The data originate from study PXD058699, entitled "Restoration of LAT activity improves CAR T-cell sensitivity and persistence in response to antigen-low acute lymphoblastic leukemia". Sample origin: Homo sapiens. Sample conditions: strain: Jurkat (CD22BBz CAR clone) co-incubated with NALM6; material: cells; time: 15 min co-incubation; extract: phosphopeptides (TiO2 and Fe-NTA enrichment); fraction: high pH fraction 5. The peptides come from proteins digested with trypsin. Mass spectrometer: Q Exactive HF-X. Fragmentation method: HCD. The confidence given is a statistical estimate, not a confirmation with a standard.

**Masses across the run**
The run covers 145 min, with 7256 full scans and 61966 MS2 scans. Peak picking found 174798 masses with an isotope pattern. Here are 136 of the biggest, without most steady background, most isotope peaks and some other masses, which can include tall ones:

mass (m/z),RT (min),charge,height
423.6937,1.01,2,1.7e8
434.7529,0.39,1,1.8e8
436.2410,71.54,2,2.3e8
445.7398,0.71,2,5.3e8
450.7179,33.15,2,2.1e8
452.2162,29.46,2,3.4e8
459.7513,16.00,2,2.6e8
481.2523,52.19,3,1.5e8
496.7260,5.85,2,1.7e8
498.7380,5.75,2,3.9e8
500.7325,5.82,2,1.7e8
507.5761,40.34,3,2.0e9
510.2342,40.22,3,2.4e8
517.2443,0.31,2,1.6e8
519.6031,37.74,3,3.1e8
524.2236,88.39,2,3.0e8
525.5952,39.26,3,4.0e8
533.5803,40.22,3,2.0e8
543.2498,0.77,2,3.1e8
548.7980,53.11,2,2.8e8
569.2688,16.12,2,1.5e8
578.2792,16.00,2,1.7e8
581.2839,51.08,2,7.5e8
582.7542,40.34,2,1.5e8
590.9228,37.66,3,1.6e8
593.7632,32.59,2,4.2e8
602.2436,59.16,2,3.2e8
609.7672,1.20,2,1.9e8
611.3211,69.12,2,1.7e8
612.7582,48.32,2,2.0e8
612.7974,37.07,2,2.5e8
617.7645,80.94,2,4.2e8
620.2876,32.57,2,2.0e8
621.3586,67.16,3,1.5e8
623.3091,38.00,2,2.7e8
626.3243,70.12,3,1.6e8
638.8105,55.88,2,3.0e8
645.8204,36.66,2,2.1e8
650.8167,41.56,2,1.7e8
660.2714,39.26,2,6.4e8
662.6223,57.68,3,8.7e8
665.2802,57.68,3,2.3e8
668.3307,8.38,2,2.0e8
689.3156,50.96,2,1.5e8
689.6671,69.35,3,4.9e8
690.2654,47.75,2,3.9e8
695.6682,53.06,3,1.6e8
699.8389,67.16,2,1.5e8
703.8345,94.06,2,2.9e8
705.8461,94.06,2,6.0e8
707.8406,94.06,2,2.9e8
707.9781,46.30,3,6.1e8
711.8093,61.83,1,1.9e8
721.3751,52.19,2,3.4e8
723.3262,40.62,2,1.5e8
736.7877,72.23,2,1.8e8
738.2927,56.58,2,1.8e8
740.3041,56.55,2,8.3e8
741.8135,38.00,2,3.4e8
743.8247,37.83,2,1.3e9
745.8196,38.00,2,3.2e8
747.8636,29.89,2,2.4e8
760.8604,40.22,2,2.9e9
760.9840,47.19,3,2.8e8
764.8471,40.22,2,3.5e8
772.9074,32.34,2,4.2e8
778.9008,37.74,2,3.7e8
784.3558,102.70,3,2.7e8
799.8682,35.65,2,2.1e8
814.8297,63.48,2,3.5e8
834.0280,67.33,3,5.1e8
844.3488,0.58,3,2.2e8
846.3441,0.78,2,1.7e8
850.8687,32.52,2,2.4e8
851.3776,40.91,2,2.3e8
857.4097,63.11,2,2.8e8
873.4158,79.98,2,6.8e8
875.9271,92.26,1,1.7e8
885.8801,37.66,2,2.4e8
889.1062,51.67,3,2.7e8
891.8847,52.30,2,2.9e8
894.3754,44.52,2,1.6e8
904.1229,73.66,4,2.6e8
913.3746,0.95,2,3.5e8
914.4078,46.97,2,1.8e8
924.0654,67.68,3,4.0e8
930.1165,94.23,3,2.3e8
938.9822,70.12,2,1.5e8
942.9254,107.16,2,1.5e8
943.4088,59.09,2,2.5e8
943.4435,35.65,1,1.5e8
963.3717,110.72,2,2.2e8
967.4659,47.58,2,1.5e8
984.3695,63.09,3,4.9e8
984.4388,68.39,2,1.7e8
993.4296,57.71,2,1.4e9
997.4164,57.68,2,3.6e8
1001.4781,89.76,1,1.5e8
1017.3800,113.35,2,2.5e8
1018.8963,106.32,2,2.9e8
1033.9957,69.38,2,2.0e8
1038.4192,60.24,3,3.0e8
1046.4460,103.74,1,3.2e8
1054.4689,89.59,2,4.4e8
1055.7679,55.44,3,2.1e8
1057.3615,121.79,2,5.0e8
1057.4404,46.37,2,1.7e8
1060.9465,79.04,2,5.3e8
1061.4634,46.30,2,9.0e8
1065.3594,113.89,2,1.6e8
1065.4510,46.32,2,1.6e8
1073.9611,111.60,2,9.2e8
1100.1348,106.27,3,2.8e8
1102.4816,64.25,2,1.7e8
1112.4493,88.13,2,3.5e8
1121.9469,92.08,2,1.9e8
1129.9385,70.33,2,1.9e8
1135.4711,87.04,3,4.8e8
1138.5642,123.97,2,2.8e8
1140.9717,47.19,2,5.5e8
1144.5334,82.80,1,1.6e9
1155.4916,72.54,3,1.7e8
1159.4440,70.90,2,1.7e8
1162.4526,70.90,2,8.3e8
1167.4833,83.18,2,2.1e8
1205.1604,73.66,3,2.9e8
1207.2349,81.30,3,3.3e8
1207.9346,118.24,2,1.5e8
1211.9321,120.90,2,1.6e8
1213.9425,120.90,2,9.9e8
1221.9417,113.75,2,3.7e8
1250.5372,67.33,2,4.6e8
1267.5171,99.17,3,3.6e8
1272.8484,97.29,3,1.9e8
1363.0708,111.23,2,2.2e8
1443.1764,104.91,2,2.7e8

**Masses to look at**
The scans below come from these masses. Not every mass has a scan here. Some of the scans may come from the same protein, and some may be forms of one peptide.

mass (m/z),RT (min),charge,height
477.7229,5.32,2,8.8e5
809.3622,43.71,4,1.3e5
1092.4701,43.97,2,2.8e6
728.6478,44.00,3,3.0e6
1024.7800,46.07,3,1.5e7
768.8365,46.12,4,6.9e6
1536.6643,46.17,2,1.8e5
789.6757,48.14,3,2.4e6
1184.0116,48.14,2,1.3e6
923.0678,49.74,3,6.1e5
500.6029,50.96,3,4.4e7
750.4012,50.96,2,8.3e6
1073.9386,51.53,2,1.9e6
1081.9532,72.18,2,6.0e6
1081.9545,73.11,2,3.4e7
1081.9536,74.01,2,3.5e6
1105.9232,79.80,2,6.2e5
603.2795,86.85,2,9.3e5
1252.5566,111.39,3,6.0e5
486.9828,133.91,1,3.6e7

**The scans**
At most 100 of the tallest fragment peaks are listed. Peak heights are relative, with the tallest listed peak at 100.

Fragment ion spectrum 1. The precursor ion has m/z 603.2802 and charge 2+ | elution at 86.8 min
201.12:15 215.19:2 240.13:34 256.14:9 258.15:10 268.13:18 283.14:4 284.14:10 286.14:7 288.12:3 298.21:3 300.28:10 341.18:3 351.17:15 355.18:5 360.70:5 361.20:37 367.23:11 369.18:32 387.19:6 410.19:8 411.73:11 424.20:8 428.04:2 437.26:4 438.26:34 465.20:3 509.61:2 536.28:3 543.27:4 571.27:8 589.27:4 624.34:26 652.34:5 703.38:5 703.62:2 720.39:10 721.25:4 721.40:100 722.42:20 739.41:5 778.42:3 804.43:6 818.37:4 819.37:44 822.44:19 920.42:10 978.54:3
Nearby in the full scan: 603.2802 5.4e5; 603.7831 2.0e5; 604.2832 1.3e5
Candidate: EGVTPWAS[Phospho]FK[Label:2H(4)] [very strong]
Source protein: A-kinase anchor protein 12 (AKAP12, Q02952)
Labelled peaks: y2 = 298.21 | y3 = 465.20 | y6 = 819.37 | y6²⁺ = 410.19 | y7 = 920.42 | b3 = 286.14 | b4 = 387.19 | y3-H3PO4 = 367.23 | y4-H3PO4 = 438.26 | y5-H3PO4 = 624.34 | y6-H3PO4 = 721.40 | y6-H3PO4²⁺ = 361.20 | y7-H3PO4 = 822.44 | y7-H3PO4²⁺ = 411.73 | y9-H3PO4 = 978.54 | b3-H2O = 268.13 | b4-H2O = 369.18 | a3 = 258.15 | internal-VT = 201.12 | internal-PW-CO = 256.14 | internal-PW = 284.14 | internal-PWA = 355.18

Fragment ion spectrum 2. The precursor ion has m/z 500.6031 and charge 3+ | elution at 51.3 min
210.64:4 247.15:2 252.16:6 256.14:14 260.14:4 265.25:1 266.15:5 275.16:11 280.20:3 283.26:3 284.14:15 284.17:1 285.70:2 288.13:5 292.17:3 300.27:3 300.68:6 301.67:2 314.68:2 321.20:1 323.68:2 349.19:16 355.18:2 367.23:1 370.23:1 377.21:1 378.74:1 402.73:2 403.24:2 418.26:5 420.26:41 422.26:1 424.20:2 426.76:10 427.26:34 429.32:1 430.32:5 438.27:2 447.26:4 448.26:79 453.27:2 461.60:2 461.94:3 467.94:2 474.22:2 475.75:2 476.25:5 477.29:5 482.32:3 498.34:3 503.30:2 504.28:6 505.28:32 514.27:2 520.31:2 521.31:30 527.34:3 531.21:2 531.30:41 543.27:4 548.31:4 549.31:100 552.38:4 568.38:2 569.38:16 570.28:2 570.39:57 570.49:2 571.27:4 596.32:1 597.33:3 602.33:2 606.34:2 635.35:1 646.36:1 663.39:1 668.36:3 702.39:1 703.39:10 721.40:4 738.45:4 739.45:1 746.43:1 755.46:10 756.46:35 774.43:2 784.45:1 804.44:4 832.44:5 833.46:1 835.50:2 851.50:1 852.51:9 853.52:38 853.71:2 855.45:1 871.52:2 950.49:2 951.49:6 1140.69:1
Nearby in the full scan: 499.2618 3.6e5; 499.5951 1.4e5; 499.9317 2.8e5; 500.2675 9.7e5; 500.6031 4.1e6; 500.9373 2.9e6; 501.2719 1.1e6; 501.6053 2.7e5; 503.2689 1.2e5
Candidate: R[Label:13C(6)]EGVTPWAS[Phospho]FK[Label:2H(4)]K[Label:2H(4)] [very strong]
Source protein: A-kinase anchor protein 12 (AKAP12, Q02952)
Labelled peaks: y2 = 283.26 | y3 = 430.32 | y4 = 597.33 | y5 = 668.36 | y7 = 951.49 | y7²⁺ = 476.25 | b2 = 292.17 | b3 = 349.19 | b4 = 448.26 | b5 = 549.31 | b5²⁺ = 275.16 | b6 = 646.36 | b6²⁺ = 323.68 | b7 = 832.44 | y2-H2O = 265.25 | y5-H3PO4 = 570.39 | y5-H3PO4²⁺ = 285.70 | y6-H3PO4 = 756.46 | y6-H3PO4²⁺ = 378.74 | y7-H3PO4 = 853.52 | y7-H3PO4²⁺ = 427.26 | b5-H2O = 531.30 | b5-H2O²⁺ = 266.15 | b6-H2O²⁺ = 314.68 | a3 = 321.20 | a4 = 420.26 | a5 = 521.31 | prec-H3PO4³⁺ = 467.94 | internal-PW-CO = 256.14 | internal-FK[Label:2H(4)] = 280.20 | internal-PW = 284.14 | internal-PWA = 355.18

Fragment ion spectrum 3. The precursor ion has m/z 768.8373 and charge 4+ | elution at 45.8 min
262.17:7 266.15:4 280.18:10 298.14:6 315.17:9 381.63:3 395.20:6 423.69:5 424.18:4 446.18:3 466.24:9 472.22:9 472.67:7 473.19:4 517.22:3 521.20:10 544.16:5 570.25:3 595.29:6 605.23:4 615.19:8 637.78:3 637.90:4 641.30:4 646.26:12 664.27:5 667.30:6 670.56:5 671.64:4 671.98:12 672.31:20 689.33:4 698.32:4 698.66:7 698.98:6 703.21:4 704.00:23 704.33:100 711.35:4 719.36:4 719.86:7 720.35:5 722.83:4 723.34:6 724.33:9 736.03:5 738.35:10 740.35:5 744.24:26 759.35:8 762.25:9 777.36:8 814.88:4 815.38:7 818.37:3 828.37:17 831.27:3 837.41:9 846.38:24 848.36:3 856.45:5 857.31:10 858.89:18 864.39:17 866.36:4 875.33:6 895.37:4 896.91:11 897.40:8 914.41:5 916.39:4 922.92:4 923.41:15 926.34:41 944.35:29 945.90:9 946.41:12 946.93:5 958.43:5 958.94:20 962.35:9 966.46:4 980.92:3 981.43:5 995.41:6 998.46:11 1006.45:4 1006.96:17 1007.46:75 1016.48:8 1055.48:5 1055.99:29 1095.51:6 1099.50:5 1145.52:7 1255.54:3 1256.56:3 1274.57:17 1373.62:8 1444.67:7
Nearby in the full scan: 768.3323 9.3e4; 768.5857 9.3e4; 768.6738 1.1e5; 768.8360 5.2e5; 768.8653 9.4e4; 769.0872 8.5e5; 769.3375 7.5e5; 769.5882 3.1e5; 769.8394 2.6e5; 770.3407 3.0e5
Candidate: EQS[Phospho]HAEISPPAESGQAVEEC[Carbamidomethyl]K[Label:2H(4)]EEGEEK[Label:2H(4)] [very strong]
Source protein: A-kinase anchor protein 12 (AKAP12, Q02952)
Labelled peaks: y2 = 280.18 | y4 = 466.24 | y5 = 595.29 | y6 = 724.33 | y7 = 856.45 | y8 = 1016.48 | y9 = 1145.52 | y10 = 1274.57 | y10²⁺ = 637.78 | y11 = 1373.62 | y12 = 1444.67 | y12²⁺ = 722.83 | y14²⁺ = 815.38 | y15²⁺ = 858.89 | y16²⁺ = 923.41 | y17²⁺ = 958.94 | y18²⁺ = 1007.46 | y18³⁺ = 671.98 | y19²⁺ = 1055.99 | y19³⁺ = 704.33 | y20²⁺ = 1099.50 | b6 = 762.25 | b6²⁺ = 381.63 | b7 = 875.33 | b8 = 962.35 | y2-H2O = 262.17 | y8-H2O = 998.46 | y10-H2O = 1256.56 | y16-H2O²⁺ = 914.41 | b4-H2O = 544.16 | b5-H2O = 615.19 | b6-H3PO4 = 664.27 | b6-H2O = 744.24 | b7-H3PO4 = 777.36 | b7-H2O = 857.31 | b8-H3PO4 = 864.39 | b8-H2O = 944.35 | b9-H2O²⁺ = 521.20 | internal-PPA = 266.15 | internal-PAE = 298.14 | internal-PAESGQ = 570.25 | y12²⁺ 13C = 723.34

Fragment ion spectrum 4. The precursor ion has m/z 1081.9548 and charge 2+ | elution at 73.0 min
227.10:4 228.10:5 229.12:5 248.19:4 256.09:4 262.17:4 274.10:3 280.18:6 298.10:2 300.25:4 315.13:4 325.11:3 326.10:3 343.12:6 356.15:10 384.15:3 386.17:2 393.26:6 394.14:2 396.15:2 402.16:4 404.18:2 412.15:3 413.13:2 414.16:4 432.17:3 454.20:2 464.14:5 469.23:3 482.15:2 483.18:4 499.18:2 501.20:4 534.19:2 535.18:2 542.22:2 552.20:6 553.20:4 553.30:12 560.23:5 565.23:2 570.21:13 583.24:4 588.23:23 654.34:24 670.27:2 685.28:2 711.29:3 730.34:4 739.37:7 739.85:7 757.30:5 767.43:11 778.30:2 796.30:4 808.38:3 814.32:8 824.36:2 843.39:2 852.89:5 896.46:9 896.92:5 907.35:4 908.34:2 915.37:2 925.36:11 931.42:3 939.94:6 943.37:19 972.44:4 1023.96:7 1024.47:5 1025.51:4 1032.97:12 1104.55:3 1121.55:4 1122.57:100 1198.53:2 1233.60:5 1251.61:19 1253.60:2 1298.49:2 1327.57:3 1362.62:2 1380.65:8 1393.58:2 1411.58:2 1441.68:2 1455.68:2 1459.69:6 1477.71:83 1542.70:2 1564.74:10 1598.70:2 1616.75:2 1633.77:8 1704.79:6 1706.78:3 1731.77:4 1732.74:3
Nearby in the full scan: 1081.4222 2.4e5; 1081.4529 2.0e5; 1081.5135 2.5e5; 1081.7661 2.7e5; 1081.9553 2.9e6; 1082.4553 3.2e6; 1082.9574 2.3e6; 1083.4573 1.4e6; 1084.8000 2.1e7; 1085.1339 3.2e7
Candidate: GESSAS[Phospho]SPEEPEEITC[Carbamidomethyl]LEK[Label:2H(4)] [strong]; or GESSASS[Phospho]PEEPEEITC[Carbamidomethyl]LEK[Label:2H(4)] [very weak]
Too few site-determining ions to place the modification firmly.
Source protein: A-kinase anchor protein 12 (AKAP12, Q02952)
Labelled peaks for the first candidate: y2 = 280.18 | y3 = 393.26 | y4 = 553.30 | y5 = 654.34 | y6 = 767.43 | y7 = 896.46 | y8 = 1025.51 | y9 = 1122.57 | y10 = 1251.61 | y11 = 1380.65 | y12 = 1477.71 | y13 = 1564.74 | b3 = 274.10 | b5 = 432.17 | y2-H2O = 262.17 | y9-H2O = 1104.55 | y10-H2O = 1233.60 | y12-H2O = 1459.69 | y14-H3PO4 = 1633.77 | y15-H3PO4 = 1704.79 | y15-H3PO4²⁺ = 852.89 | y17-H3PO4²⁺ = 939.94 | b3-H2O = 256.09 | b4-H2O = 343.12 | b5-H2O = 414.16 | b6-H3PO4 = 501.20 | b7-H3PO4 = 588.23 | b8-H3PO4 = 685.28 | b9-H3PO4 = 814.32 | b10-H3PO4 = 943.37 | b14-H3PO4 = 1411.58 | a5 = 404.18 | prec-H3PO4²⁺ = 1032.97 | internal-PE = 227.10 | internal-PEE = 356.15 | internal-PEEI = 469.23

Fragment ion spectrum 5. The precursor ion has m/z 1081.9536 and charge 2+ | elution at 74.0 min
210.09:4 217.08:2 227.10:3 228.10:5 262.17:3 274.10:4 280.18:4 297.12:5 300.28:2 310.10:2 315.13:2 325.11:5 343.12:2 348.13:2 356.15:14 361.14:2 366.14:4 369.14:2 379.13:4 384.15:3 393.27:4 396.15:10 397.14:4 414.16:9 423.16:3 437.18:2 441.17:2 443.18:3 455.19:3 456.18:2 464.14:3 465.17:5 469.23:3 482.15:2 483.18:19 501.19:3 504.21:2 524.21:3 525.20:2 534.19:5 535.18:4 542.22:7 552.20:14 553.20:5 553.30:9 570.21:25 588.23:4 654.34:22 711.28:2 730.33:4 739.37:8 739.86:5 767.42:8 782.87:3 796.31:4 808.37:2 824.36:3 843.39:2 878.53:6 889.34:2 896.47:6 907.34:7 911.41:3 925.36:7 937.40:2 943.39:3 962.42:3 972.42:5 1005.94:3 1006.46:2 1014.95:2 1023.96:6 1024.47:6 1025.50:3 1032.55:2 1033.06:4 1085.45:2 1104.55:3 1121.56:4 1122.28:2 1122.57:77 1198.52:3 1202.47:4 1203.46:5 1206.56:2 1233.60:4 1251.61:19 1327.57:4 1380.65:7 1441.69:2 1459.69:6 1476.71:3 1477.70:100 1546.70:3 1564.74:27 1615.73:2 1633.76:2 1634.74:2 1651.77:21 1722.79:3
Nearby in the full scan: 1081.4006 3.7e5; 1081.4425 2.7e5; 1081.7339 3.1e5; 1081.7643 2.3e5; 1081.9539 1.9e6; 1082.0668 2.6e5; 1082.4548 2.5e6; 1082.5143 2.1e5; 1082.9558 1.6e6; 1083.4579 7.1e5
Same precursor as scan 4. A modification may sit on another residue here, which would move the fragments between the two sites. Recurring here: scan 4's y5, y6, y7, y9, y10, y11, y12 and y13.
Candidate: GESS[Phospho]ASSPEEPEEITC[Carbamidomethyl]LEK[Label:2H(4)] [strong]; or GES[Phospho]SASSPEEPEEITC[Carbamidomethyl]LEK[Label:2H(4)] [very weak]
Too few site-determining ions to place the modification firmly.
Source protein: A-kinase anchor protein 12 (AKAP12, Q02952)
Labelled peaks for the first candidate: y2 = 280.18 | y3 = 393.27 | y4 = 553.30 | y5 = 654.34 | y6 = 767.42 | y7 = 896.47 | y9 = 1122.57 | y10 = 1251.61 | y11 = 1380.65 | y12 = 1477.70 | y13 = 1564.74 | y13²⁺ = 782.87 | y14 = 1651.77 | b3 = 274.10 | y2-H2O = 262.17 | y9-H2O = 1104.55 | y10-H2O = 1233.60 | y12-H2O = 1459.69 | y14-H2O = 1633.76 | y14-NH3 = 1634.74 | b4-H3PO4 = 343.12 | b5-H3PO4 = 414.16 | b6-H3PO4 = 501.19 | b7-H3PO4 = 588.23 | internal-ES = 217.08 | internal-PE = 227.10 | internal-PEE = 356.15 | internal-SPEE = 443.18 | internal-PEEI = 469.23 | internal-EITC[Carbamidomethyl] = 504.21 | internal-PEEPEE = 711.28

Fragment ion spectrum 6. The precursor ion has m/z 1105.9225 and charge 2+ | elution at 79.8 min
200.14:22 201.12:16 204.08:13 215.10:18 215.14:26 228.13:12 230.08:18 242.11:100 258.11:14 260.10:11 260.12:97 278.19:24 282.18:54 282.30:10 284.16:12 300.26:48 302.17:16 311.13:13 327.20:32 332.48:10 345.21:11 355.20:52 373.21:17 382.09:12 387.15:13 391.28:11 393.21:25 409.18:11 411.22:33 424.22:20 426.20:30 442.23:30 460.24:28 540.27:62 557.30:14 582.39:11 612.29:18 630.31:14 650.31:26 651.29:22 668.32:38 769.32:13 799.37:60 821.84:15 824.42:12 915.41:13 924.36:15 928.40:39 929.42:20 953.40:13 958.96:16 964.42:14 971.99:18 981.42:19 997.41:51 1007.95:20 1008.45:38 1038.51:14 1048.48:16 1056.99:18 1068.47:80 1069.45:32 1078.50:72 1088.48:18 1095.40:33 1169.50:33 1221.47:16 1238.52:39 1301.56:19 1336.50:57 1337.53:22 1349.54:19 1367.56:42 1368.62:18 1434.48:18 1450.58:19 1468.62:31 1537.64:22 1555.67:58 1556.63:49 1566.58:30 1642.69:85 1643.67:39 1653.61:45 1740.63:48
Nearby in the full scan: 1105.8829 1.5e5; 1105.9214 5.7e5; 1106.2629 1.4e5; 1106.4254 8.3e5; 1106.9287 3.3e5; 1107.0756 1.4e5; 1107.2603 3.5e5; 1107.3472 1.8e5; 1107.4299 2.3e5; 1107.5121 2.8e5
Candidate: SATLSSTES[Phospho]TAS[Phospho]EMQEEMK[Label:2H(4)] [strong]
Source protein: A-kinase anchor protein 12 (AKAP12, Q02952)
Labelled peaks: y2 = 282.18 | y3 = 411.22 | y4 = 540.27 | y5 = 668.32 | y6 = 799.37 | y7 = 928.40 | y8 = 1095.40 | y11 = 1434.48 | b3 = 260.12 | b4 = 373.21 | b5 = 460.24 | y3-H2O = 393.21 | y5-H2O = 650.31 | y5-NH3 = 651.29 | y8-H3PO4 = 997.41 | y9-H3PO4 = 1068.47 | y10-H3PO4 = 1169.50 | y11-H3PO4 = 1336.50 | y13-H3PO4 = 1566.58 | y14-H3PO4 = 1653.61 | y15-H3PO4 = 1740.63 | b3-H2O = 242.11 | b4-H2O = 355.20 | b5-H2O = 442.23 | b7-H2O = 630.31 | a4 = 345.21 | internal-LS = 201.12 | internal-TL = 215.14 | internal-QE = 258.11 | internal-TLS-H2O = 284.16 | internal-TLS = 302.17 | internal-QEE = 387.15

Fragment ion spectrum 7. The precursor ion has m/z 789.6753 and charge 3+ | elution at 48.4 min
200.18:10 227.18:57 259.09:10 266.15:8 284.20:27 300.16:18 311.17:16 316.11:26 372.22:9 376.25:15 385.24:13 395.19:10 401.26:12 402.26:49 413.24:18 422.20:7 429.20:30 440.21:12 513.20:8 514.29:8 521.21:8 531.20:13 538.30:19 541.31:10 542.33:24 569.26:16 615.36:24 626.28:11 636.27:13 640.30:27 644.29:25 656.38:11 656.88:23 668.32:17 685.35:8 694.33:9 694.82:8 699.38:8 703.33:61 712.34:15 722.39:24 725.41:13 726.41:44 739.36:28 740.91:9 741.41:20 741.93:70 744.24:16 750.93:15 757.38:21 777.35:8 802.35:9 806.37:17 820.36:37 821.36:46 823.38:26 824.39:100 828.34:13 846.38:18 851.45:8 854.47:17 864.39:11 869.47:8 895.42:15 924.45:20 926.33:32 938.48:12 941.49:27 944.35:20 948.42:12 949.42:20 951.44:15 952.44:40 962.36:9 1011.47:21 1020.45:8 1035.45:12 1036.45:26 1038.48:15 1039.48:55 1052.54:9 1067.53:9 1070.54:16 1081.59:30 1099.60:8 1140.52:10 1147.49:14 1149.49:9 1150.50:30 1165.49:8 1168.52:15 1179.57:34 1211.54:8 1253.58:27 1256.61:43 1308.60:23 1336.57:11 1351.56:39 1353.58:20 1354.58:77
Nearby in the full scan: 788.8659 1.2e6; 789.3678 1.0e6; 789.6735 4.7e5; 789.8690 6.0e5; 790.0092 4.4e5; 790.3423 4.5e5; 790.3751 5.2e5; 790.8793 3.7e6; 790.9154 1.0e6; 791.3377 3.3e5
Compared with scan 3, this peptide measures about 705.32 Da lighter. Recurring here: that scan's b8. Moved by the same mass, divided by the ion's charge: scan 3's y8 to 311.17 (y2 here), y9 to 440.21 (y3 here), y10 to 569.26 (y4 here), y12 to 739.36 (y6 here), y19²⁺ to 703.33 (y13²⁺ here).
Candidate: EQS[Phospho]HAEISPPAESGQAVEEC[Carbamidomethyl]K[Label:2H(4)] [very strong]
Source protein: A-kinase anchor protein 12 (AKAP12, Q02952)
Labelled peaks: y2 = 311.17 | y3 = 440.21 | y4 = 569.26 | y5 = 668.32 | y6 = 739.36 | y8 = 924.45 | y9 = 1011.47 | y10 = 1140.52 | y11 = 1211.54 | y12 = 1308.60 | y13²⁺ = 703.33 | b8 = 962.36 | y3-H2O = 422.20 | y13-H2O²⁺ = 694.33 | y13-NH3²⁺ = 694.82 | b6-H2O = 744.24 | b7-H3PO4 = 777.35 | b8-H3PO4 = 864.39 | b8-H2O = 944.35 | b9-H2O²⁺ = 521.21

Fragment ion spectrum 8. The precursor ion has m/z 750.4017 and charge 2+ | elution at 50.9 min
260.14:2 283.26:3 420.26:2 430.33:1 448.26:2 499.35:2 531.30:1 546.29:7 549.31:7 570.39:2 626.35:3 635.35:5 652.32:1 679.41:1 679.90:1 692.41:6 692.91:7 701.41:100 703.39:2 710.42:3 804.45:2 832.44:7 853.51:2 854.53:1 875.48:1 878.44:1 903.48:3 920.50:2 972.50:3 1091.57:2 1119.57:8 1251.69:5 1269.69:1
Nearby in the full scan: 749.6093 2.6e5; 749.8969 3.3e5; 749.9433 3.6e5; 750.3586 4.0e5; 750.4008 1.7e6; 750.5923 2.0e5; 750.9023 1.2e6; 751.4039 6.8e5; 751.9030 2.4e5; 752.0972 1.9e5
The same neutral mass as scan 2, at another charge and at about the same time. Shared peaks include scan 2's b4, b5, b7, y2 and y3.
Candidate: R[Label:13C(6)]EGVTPWAS[Phospho]FK[Label:2H(4)]K[Label:2H(4)] [very strong]
Source protein: A-kinase anchor protein 12 (AKAP12, Q02952)
Labelled peaks: y2 = 283.26 | y3 = 430.33 | b4 = 448.26 | b5 = 549.31 | b7 = 832.44 | b8 = 903.48 | y4-H3PO4 = 499.35 | y5-H3PO4 = 570.39 | y7-H3PO4 = 853.51 | b5-H2O = 531.30 | b9-H3PO4 = 972.50 | b10-H3PO4 = 1119.57 | b11-H3PO4 = 1251.69 | b11-H3PO4²⁺ = 626.35 | a7 = 804.45 | a8 = 875.48 | prec-H3PO4²⁺ = 701.41

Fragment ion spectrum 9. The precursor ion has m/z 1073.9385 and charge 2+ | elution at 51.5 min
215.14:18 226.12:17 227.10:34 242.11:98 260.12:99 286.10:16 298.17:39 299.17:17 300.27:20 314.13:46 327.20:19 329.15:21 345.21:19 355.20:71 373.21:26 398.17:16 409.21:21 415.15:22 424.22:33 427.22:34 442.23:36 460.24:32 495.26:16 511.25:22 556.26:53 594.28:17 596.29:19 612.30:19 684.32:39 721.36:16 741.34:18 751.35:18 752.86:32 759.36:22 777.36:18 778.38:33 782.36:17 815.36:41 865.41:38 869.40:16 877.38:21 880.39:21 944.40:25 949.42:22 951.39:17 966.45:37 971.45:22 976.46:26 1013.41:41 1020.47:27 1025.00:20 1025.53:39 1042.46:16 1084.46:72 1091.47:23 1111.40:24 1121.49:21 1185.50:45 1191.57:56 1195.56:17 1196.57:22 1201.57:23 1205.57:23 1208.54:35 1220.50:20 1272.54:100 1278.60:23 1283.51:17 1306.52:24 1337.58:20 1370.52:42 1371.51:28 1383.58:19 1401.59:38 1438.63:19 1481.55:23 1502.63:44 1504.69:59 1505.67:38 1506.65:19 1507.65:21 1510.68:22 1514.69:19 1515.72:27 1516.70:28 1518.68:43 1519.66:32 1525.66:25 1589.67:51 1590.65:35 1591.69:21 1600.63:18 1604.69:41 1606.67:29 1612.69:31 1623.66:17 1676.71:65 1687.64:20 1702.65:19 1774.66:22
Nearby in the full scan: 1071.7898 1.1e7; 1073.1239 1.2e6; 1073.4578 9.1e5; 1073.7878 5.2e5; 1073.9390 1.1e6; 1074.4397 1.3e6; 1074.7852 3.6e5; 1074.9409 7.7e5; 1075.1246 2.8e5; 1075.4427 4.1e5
Relative to scan 6, this peptide measures about 63.97 Da lighter. Recurring here: scan 6's b3, b4 and b5. Moved by the same mass: that scan's y11 to 1370.52.
Candidate: SATLSSTESTAS[Phospho]EMQEEM[Oxidation]K[Label:2H(4)] [very strong]
Source protein: A-kinase anchor protein 12 (AKAP12, Q02952)
Labelled peaks: y2 = 298.17 | y3 = 427.22 | y4 = 556.26 | y5 = 684.32 | y6 = 815.36 | y7 = 944.40 | y8 = 1111.40 | y11 = 1370.52 | y14 = 1687.64 | y15 = 1774.66 | b3 = 260.12 | b4 = 373.21 | b5 = 460.24 | b8 = 777.36 | y3-H2O = 409.21 | y8-H3PO4 = 1013.41 | y9-H3PO4 = 1084.46 | y10-H3PO4 = 1185.50 | y11-H3PO4 = 1272.54 | y11-CH4SO = 1306.52 | y12-H3PO4 = 1401.59 | y12-H2O = 1481.55 | y13-H3PO4 = 1502.63 | y14-H3PO4 = 1589.67 | y15-H3PO4 = 1676.71 | b3-H2O = 242.11 | b4-H2O = 355.20 | b5-H2O = 442.23 | b8-H2O = 759.36 | b16-H2O = 1702.65 | a4 = 345.21 | internal-TL = 215.14

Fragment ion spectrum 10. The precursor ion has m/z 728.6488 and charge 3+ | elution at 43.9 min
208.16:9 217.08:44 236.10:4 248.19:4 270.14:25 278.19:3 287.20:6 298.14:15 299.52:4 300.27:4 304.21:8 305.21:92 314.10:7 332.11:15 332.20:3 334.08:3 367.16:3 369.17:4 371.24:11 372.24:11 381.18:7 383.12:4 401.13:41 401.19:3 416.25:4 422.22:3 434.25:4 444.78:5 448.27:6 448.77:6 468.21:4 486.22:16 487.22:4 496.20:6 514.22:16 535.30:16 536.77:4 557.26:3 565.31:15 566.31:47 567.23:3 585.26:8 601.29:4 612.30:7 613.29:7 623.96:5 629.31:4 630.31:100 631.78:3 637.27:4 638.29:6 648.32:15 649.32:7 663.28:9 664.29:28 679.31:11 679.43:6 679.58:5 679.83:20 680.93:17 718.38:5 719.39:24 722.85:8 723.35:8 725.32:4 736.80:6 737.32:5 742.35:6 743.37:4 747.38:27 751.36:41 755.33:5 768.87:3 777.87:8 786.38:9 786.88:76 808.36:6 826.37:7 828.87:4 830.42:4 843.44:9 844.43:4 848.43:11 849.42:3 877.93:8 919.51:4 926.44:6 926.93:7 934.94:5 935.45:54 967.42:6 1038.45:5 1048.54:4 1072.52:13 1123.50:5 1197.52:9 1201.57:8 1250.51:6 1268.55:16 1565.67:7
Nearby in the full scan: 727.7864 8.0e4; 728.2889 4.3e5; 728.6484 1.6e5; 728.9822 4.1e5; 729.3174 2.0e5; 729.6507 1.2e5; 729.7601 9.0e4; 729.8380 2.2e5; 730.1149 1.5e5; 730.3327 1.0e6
Candidate: SEDS[Phospho]IAGSGVEHSTPDTEPGK[Label:2H(4)] [very strong]
Source protein: A-kinase anchor protein 12 (AKAP12, Q02952)
Labelled peaks: y2 = 208.16 | y3 = 305.21 | y4 = 434.25 | y5 = 535.30 | y7 = 747.38 | y8 = 848.43 | y10 = 1072.52 | y10²⁺ = 536.77 | y11 = 1201.57 | y11²⁺ = 601.29 | y14²⁺ = 722.85 | y15²⁺ = 751.36 | y16²⁺ = 786.88 | b2 = 217.08 | b3 = 332.11 | y3-H2O = 287.20 | y4-H2O = 416.25 | y8-H2O = 830.42 | y15-H2O²⁺ = 742.35 | y16-H2O²⁺ = 777.87 | y18-H3PO4²⁺ = 877.93 | b3-H2O = 314.10 | b4-H3PO4 = 401.13 | b5-H3PO4 = 514.22 | b6-H3PO4 = 585.26 | y14²⁺ 13C = 723.35

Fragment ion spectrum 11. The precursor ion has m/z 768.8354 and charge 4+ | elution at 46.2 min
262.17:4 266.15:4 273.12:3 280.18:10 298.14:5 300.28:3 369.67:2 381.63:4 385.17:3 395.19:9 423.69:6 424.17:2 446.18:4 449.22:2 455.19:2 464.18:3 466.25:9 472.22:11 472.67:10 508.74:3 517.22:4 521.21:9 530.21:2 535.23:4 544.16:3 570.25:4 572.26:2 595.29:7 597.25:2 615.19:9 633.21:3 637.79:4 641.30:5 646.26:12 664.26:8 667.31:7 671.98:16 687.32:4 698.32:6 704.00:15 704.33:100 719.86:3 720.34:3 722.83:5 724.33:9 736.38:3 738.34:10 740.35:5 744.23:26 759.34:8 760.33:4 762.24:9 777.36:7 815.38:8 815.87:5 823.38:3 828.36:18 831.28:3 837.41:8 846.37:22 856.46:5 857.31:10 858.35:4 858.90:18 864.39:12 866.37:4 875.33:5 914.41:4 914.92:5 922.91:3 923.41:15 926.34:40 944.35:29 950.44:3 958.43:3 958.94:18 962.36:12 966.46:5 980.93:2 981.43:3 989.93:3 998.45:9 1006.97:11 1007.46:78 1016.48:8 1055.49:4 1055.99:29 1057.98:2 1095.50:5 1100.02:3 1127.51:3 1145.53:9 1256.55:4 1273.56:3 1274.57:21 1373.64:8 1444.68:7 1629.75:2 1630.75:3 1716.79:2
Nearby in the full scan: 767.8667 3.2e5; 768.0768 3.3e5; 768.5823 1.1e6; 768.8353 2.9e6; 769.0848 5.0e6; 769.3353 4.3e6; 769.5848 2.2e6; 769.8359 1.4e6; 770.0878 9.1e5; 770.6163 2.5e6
Same precursor as scan 3 and at about the same time. Recurring here: that scan's y14²⁺, y15²⁺, y16²⁺, y17²⁺, y18²⁺, y18³⁺, y19²⁺ and y19³⁺.
Candidate: EQS[Phospho]HAEISPPAESGQAVEEC[Carbamidomethyl]K[Label:2H(4)]EEGEEK[Label:2H(4)] [very strong]
Source protein: A-kinase anchor protein 12 (AKAP12, Q02952)
Labelled peaks: y2 = 280.18 | y4 = 466.25 | y5 = 595.29 | y6 = 724.33 | y7 = 856.46 | y8 = 1016.48 | y8²⁺ = 508.74 | y9 = 1145.53 | y10 = 1274.57 | y10²⁺ = 637.79 | y11 = 1373.64 | y11²⁺ = 687.32 | y12 = 1444.68 | y12²⁺ = 722.83 | y14 = 1629.75 | y14²⁺ = 815.38 | y15 = 1716.79 | y15²⁺ = 858.90 | y16²⁺ = 923.41 | y17²⁺ = 958.94 | y18²⁺ = 1007.46 | y18³⁺ = 671.98 | y19²⁺ = 1055.99 | y19³⁺ = 704.33 | b5 = 633.21 | b6 = 762.24 | b6²⁺ = 381.63 | b7 = 875.33 | b8 = 962.36 | b9²⁺ = 530.21 | y2-H2O = 262.17 | y4-NH3 = 449.22 | y9-H2O = 1127.51 | y10-H2O = 1256.55 | y16-H2O²⁺ = 914.41 | b4-H2O = 544.16 | b5-H3PO4 = 535.23 | b5-H2O = 615.19 | b6-H3PO4 = 664.26 | b6-H2O = 744.23 | b7-H3PO4 = 777.36 | b8-H3PO4 = 864.39 | b8-H2O = 944.35 | b9-H2O²⁺ = 521.21 | internal-PPA = 266.15 | internal-SGQ = 273.12 | internal-PAE = 298.14 | internal-PAES = 385.17 | internal-PPAE = 395.19 | internal-PAESGQ = 570.25 | y16-H2O²⁺ 13C = 914.92 | y14 13C = 1630.75

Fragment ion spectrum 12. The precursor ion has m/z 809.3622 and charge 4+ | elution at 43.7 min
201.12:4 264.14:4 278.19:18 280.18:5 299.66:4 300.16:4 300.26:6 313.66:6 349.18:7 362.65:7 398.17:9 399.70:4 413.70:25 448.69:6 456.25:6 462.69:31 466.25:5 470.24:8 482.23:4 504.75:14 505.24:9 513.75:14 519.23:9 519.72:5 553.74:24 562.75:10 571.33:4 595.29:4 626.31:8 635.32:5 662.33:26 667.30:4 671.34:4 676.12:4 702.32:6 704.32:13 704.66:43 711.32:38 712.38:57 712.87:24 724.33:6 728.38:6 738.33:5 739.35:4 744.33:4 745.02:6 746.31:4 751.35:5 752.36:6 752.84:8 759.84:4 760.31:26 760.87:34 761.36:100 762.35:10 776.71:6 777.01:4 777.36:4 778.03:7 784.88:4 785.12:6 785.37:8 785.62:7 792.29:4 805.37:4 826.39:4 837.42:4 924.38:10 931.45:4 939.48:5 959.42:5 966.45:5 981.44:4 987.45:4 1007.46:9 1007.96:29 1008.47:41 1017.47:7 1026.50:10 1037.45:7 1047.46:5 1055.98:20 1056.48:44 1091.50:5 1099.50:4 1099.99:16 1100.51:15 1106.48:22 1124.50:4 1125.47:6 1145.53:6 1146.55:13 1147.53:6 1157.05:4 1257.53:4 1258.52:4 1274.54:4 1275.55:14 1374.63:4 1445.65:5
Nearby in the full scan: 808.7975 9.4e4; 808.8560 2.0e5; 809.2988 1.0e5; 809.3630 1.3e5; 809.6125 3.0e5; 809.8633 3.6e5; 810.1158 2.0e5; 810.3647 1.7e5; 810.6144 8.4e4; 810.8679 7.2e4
Against scan 3, this peptide measures about 162.10 Da heavier. Recurring here: scan 3's y4, y5, y6, y9, y18²⁺, y19²⁺, y19³⁺ and y20²⁺. Moved by the same mass, divided by the ion's charge: scan 3's b6²⁺ to 462.69 (b7²⁺ here), b7 to 1037.45 (b8 here).
Candidate: R[Label:13C(6)]EQS[Phospho]HAEISPPAESGQAVEEC[Carbamidomethyl]K[Label:2H(4)]EEGEEK[Label:2H(4)] [strong]
Source protein: A-kinase anchor protein 12 (AKAP12, Q02952)
Labelled peaks: y2 = 280.18 | y4 = 466.25 | y5 = 595.29 | y6 = 724.33 | y9 = 1145.53 | y12³⁺ = 482.23 | y18²⁺ = 1007.46 | y19²⁺ = 1055.98 | y19³⁺ = 704.32 | y20²⁺ = 1099.50 | b5²⁺ = 362.65 | b6²⁺ = 398.17 | b7 = 924.38 | b7²⁺ = 462.69 | b8 = 1037.45 | b8²⁺ = 519.23 | b9 = 1124.50 | b9²⁺ = 562.75 | b13²⁺ = 759.84 | y10-NH3 = 1257.53 | y19-NH3²⁺ = 1047.46 | y21-NH3²⁺ = 1147.53 | b5-H3PO4 = 626.31 | b5-H3PO4²⁺ = 313.66 | b6-H3PO4²⁺ = 349.18 | b7-H3PO4 = 826.39 | b7-H3PO4²⁺ = 413.70 | b8-H3PO4 = 939.48 | b8-H3PO4²⁺ = 470.24 | b9-H3PO4 = 1026.50 | b9-H2O = 1106.48 | b9-H3PO4²⁺ = 513.75 | b9-H2O²⁺ = 553.74 | prec-H3PO4⁴⁺ = 784.88 | prec-H3PO4⁴⁺ 13C = 785.12 | y19²⁺ 13C = 1056.48

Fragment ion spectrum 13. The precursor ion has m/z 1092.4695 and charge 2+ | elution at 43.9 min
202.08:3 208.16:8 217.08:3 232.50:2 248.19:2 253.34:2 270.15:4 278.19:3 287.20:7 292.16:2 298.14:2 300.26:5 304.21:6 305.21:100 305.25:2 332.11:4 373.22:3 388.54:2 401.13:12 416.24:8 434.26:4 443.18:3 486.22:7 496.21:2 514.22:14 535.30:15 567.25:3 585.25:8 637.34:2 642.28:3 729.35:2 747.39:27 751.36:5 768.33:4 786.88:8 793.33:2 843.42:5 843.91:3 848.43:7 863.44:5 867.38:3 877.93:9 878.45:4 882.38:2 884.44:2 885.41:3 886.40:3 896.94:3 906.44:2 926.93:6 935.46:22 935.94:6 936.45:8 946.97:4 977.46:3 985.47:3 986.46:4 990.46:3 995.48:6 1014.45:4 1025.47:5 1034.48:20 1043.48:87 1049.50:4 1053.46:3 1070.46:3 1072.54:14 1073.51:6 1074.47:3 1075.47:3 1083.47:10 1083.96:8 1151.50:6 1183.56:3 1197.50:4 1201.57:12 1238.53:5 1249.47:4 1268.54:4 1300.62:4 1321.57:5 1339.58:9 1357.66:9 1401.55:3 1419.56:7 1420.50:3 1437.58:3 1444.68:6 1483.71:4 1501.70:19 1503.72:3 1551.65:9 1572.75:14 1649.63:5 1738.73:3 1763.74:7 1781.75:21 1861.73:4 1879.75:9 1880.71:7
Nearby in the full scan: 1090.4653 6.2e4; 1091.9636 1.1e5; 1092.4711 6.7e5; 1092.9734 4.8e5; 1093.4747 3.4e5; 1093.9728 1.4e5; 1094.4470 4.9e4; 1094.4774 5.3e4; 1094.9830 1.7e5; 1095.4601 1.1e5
The same neutral mass as scan 10, in a different charge state and at about the same time. Recurring here: that scan's y4, y5, y7, y8, y10, y11, y15²⁺ and y16²⁺.
Candidate: SEDS[Phospho]IAGSGVEHSTPDTEPGK[Label:2H(4)] [very strong]
Source protein: A-kinase anchor protein 12 (AKAP12, Q02952)
Labelled peaks: y2 = 208.16 | y3 = 305.21 | y4 = 434.26 | y5 = 535.30 | y7 = 747.39 | y8 = 848.43 | y9 = 935.46 | y10 = 1072.54 | y11 = 1201.57 | y12 = 1300.62 | y13 = 1357.66 | y14 = 1444.68 | y15 = 1501.70 | y15²⁺ = 751.36 | y16 = 1572.75 | y16²⁺ = 786.88 | y17²⁺ = 843.42 | y18²⁺ = 926.93 | b2 = 217.08 | b3 = 332.11 | b12 = 1249.47 | b14 = 1437.58 | b16 = 1649.63 | b18 = 1879.75 | y3-H2O = 287.20 | y4-H2O = 416.24 | y11-H2O = 1183.56 | y15-H2O = 1483.71 | y18-H3PO4²⁺ = 877.93 | b4-H3PO4 = 401.13 | b5-H3PO4 = 514.22 | b6-H3PO4 = 585.25 | b7-H3PO4 = 642.28 | b10-H3PO4 = 885.41 | b11-H3PO4 = 1014.45 | b12-H3PO4 = 1151.50 | b13-H3PO4 = 1238.53 | b14-H3PO4 = 1339.58 | b14-H2O = 1419.56 | b16-H3PO4 = 1551.65 | b18-H3PO4 = 1781.75 | b18-H2O = 1861.73 | prec-H3PO4²⁺ = 1043.48 | prec-H2O²⁺ = 1083.47 | prec-NH3²⁺ = 1083.96 | internal-GSG = 202.08 | internal-PDTE = 443.18

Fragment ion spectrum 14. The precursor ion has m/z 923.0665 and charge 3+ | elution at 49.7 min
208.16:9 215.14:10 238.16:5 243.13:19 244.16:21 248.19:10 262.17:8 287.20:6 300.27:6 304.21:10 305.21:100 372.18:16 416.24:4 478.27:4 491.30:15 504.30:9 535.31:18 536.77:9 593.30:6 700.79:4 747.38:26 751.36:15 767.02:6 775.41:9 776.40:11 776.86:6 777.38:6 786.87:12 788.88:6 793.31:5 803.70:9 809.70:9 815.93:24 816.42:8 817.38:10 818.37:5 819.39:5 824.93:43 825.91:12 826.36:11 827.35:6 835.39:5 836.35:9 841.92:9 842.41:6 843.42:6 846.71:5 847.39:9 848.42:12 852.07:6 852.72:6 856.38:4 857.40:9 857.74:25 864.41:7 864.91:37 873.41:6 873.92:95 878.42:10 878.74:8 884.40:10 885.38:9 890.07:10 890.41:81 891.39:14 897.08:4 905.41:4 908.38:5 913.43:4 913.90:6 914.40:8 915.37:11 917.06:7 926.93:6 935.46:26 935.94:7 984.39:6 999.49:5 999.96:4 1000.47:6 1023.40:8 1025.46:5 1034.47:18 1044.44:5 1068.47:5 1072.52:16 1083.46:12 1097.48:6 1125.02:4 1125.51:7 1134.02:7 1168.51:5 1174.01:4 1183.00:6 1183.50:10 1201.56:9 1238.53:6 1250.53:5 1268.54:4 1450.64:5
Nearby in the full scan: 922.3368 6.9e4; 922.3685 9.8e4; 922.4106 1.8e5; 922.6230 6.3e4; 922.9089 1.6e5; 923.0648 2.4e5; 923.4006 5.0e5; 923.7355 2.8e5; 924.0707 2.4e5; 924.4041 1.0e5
Compared with scan 10, the neutral mass is about 583.25 Da heavier. Recurring here: that scan's y5, y7, y8, y10, y10²⁺, y11, y15²⁺ and y16²⁺. Moved by the same mass: scan 10's b3 to 915.37 (b7 here).
Candidate: LEEK[Label:2H(4)]S[Phospho]EDS[Phospho]IAGSGVEHSTPDTEPGK[Label:2H(4)] [very strong]
Source protein: A-kinase anchor protein 12 (AKAP12, Q02952)
Labelled peaks: y2 = 208.16 | y3 = 305.21 | y5 = 535.31 | y7 = 747.38 | y8 = 848.42 | y9 = 935.46 | y10 = 1072.52 | y10²⁺ = 536.77 | y11 = 1201.56 | y15²⁺ = 751.36 | y16²⁺ = 786.87 | y17²⁺ = 843.42 | y18²⁺ = 926.93 | b2 = 243.13 | b3 = 372.18 | b4 = 504.30 | b7 = 915.37 | y3-H2O = 287.20 | y4-H2O = 416.24 | y20-H3PO4²⁺ = 999.96 | y21-H3PO4²⁺ = 1083.46 | b7-H3PO4 = 817.38 | b8-H3PO4 = 984.39 | b9-H3PO4 = 1097.48 | b10-H3PO4 = 1168.51 | b22-H3PO4²⁺ = 1183.00 | a2 = 215.14 | prec-H3PO4³⁺ = 890.41 | prec-H2O³⁺ = 917.06 | b22-H3PO4²⁺ 13C = 1183.50

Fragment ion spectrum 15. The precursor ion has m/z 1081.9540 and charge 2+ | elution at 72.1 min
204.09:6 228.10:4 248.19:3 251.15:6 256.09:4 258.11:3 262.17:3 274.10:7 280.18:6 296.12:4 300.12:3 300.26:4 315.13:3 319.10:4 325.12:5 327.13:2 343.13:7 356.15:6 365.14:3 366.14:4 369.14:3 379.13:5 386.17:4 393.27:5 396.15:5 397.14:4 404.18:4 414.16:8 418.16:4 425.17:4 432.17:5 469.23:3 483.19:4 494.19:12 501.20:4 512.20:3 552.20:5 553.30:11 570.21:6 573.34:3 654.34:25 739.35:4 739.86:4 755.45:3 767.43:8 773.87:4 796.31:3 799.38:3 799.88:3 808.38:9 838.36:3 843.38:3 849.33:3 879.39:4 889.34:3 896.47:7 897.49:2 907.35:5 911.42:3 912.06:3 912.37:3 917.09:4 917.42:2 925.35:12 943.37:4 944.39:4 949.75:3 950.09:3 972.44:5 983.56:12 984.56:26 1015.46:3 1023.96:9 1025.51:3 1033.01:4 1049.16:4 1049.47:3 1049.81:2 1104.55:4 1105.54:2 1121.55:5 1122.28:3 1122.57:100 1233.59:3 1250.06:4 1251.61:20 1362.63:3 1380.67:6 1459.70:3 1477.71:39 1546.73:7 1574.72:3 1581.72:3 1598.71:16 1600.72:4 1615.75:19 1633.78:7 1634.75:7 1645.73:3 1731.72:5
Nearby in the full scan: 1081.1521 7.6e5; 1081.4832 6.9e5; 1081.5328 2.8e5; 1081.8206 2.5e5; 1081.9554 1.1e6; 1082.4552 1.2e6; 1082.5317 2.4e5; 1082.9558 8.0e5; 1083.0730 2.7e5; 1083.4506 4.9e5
The same precursor as scan 5, but 2 min earlier. A modification may sit on another residue here, which would move the fragments between the two sites. Shared peaks include scan 5's y4, y5, y6, y7, y9, y10, y11 and y12.
Candidate: GESSASS[Phospho]PEEPEEITC[Carbamidomethyl]LEK[Label:2H(4)] [very strong]
Source protein: A-kinase anchor protein 12 (AKAP12, Q02952)
Labelled peaks: y2 = 280.18 | y3 = 393.27 | y4 = 553.30 | y5 = 654.34 | y6 = 767.43 | y7 = 896.47 | y8 = 1025.51 | y9 = 1122.57 | y10 = 1251.61 | y11 = 1380.67 | y12 = 1477.71 | y12²⁺ = 739.35 | y14 = 1731.72 | b3 = 274.10 | b5 = 432.17 | y2-H2O = 262.17 | y9-H2O = 1104.55 | y9-NH3 = 1105.54 | y10-H2O = 1233.59 | y11-H2O = 1362.63 | y12-H2O = 1459.70 | y13-H3PO4 = 1546.73 | y13-H3PO4²⁺ = 773.87 | b3-H2O = 256.09 | b4-H2O = 343.13 | b5-H2O = 414.16 | b6-H2O = 501.20 | b10-H3PO4 = 943.37 | a5 = 404.18 | internal-PEE = 356.15 | internal-PEEI = 469.23

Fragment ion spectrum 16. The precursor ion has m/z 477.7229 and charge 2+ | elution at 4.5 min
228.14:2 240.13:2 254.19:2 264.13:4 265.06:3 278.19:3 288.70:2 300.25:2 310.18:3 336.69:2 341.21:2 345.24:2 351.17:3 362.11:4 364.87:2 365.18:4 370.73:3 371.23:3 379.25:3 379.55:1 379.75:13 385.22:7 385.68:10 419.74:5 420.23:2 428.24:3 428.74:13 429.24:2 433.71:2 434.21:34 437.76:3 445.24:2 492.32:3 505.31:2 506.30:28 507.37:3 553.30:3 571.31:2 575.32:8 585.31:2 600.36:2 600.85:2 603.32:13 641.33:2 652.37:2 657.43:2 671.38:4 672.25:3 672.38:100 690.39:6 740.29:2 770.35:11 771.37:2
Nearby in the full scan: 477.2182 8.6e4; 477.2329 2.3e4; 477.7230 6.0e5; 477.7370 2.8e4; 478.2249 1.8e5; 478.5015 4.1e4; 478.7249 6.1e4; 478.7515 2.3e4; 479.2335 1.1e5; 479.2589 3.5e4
Candidate: SPPS[Phospho]PVER[Label:13C(6)] [strong]
Source protein: A-kinase anchor protein 12 (AKAP12, Q02952)
Labelled peaks: y2 = 310.18 | y4 = 506.30 | y6 = 770.35 | y6²⁺ = 385.68 | y7²⁺ = 434.21 | y5-H3PO4 = 575.32 | y6-H3PO4 = 672.38 | y6-H3PO4²⁺ = 336.69 | y7-H3PO4²⁺ = 385.22 | b3-H2O = 264.13 | b4-H3PO4 = 351.17 | internal-PS[Phospho] = 265.06 | internal-PPS[Phospho] = 362.11

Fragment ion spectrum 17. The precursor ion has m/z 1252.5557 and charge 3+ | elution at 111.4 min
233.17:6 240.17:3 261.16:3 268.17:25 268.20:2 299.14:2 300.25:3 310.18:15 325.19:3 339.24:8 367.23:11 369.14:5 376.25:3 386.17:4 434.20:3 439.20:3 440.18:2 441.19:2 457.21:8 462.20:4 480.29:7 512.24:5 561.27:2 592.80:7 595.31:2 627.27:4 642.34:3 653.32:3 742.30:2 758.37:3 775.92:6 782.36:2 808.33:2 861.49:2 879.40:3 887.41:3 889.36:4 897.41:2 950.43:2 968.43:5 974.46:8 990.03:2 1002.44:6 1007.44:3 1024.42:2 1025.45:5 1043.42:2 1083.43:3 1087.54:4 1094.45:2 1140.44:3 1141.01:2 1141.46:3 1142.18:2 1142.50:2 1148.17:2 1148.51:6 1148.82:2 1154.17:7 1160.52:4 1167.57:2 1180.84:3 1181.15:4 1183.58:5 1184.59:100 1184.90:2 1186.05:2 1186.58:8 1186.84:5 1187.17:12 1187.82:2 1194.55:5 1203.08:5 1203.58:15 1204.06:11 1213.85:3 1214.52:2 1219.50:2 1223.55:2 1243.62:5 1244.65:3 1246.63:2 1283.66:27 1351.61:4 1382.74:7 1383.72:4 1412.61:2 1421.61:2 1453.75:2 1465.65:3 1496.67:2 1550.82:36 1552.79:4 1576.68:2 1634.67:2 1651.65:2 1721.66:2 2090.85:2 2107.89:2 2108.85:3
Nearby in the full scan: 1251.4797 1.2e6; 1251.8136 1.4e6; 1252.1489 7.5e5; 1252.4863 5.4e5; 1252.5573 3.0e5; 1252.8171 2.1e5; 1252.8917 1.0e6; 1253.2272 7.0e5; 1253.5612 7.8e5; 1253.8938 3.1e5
Candidate: QEQAPVEDAGPTGANEDDS[Phospho]DVPAVVPLSEYDAVER[Label:13C(6)] [very strong]
Source protein: A-kinase anchor protein 12 (AKAP12, Q02952)
Labelled peaks: y2 = 310.18 | y4 = 480.29 | y5 = 595.31 | y6 = 758.37 | y7 = 887.41 | y8 = 974.46 | y9 = 1087.54 | y10 = 1184.59 | y10²⁺ = 592.80 | y11 = 1283.66 | y11²⁺ = 642.34 | y12 = 1382.74 | y13 = 1453.75 | y14 = 1550.82 | y14²⁺ = 775.92 | b3 = 386.17 | b4 = 457.21 | b6 = 653.32 | b7 = 782.36 | b8 = 897.41 | b9 = 968.43 | b10 = 1025.45 | b12 = 1223.55 | b14 = 1351.61 | b15 = 1465.65 | y10-NH3 = 1167.57 | y27-NH3²⁺ = 1421.61 | b3-NH3 = 369.14 | b4-H2O = 439.20 | b4-NH3 = 440.18 | b8-H2O = 879.40 | b9-H2O = 950.43 | b10-H2O = 1007.44 | b16-H2O = 1576.68 | b21-H3PO4 = 2107.89 | internal-APV = 268.17 | internal-VPAV = 367.23 | internal-PVEDA = 512.24

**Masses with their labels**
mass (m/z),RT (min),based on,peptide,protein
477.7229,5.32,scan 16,SPPS[Phospho]PVER[Label:13C(6)],AKAP12
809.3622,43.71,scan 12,R[Label:13C(6)]EQS[Phospho]HAEISPPAESGQAVEEC[Carbamidomethyl]K[Label:2H(4)]EEGEEK[Label:2H(4)],AKAP12
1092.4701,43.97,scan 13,SEDS[Phospho]IAGSGVEHSTPDTEPGK[Label:2H(4)],AKAP12
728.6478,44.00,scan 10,SEDS[Phospho]IAGSGVEHSTPDTEPGK[Label:2H(4)],AKAP12
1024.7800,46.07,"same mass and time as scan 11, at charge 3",EQS[Phospho]HAEISPPAESGQAVEEC[Carbamidomethyl]K[Label:2H(4)]EEGEEK[Label:2H(4)],AKAP12
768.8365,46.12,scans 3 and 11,EQS[Phospho]HAEISPPAESGQAVEEC[Carbamidomethyl]K[Label:2H(4)]EEGEEK[Label:2H(4)],AKAP12
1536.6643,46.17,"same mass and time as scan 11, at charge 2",EQS[Phospho]HAEISPPAESGQAVEEC[Carbamidomethyl]K[Label:2H(4)]EEGEEK[Label:2H(4)],AKAP12
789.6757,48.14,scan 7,EQS[Phospho]HAEISPPAESGQAVEEC[Carbamidomethyl]K[Label:2H(4)],AKAP12
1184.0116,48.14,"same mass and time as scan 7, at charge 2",EQS[Phospho]HAEISPPAESGQAVEEC[Carbamidomethyl]K[Label:2H(4)],AKAP12
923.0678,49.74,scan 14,LEEK[Label:2H(4)]S[Phospho]EDS[Phospho]IAGSGVEHSTPDTEPGK[Label:2H(4)],AKAP12
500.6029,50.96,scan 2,R[Label:13C(6)]EGVTPWAS[Phospho]FK[Label:2H(4)]K[Label:2H(4)],AKAP12
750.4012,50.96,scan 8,R[Label:13C(6)]EGVTPWAS[Phospho]FK[Label:2H(4)]K[Label:2H(4)],AKAP12
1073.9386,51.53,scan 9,SATLSSTESTAS[Phospho]EMQEEM[Oxidation]K[Label:2H(4)],AKAP12
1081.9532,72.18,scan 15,GESSASS[Phospho]PEEPEEITC[Carbamidomethyl]LEK[Label:2H(4)],AKAP12
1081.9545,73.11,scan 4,GESSAS[Phospho]SPEEPEEITC[Carbamidomethyl]LEK[Label:2H(4)] (site uncertain),AKAP12
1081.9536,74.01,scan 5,GESS[Phospho]ASSPEEPEEITC[Carbamidomethyl]LEK[Label:2H(4)] (site uncertain),AKAP12
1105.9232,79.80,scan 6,SATLSSTES[Phospho]TAS[Phospho]EMQEEMK[Label:2H(4)],AKAP12
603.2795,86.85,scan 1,EGVTPWAS[Phospho]FK[Label:2H(4)],AKAP12
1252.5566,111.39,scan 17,QEQAPVEDAGPTGANEDDS[Phospho]DVPAVVPLSEYDAVER[Label:13C(6)],AKAP12
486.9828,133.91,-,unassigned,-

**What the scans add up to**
- Scans 1, 2, 3, 4, 5, 6, 7, 8, 9, 10, 11, 12, 13, 14, 15, 16 and 17: 11 peptides of A-kinase anchor protein 12 (AKAP12, Q02952). These scans cover residues 245-272, 563-581, 604-615, 640-658, 776-800, 823-857 and 1328-1335 of its 1782 residues.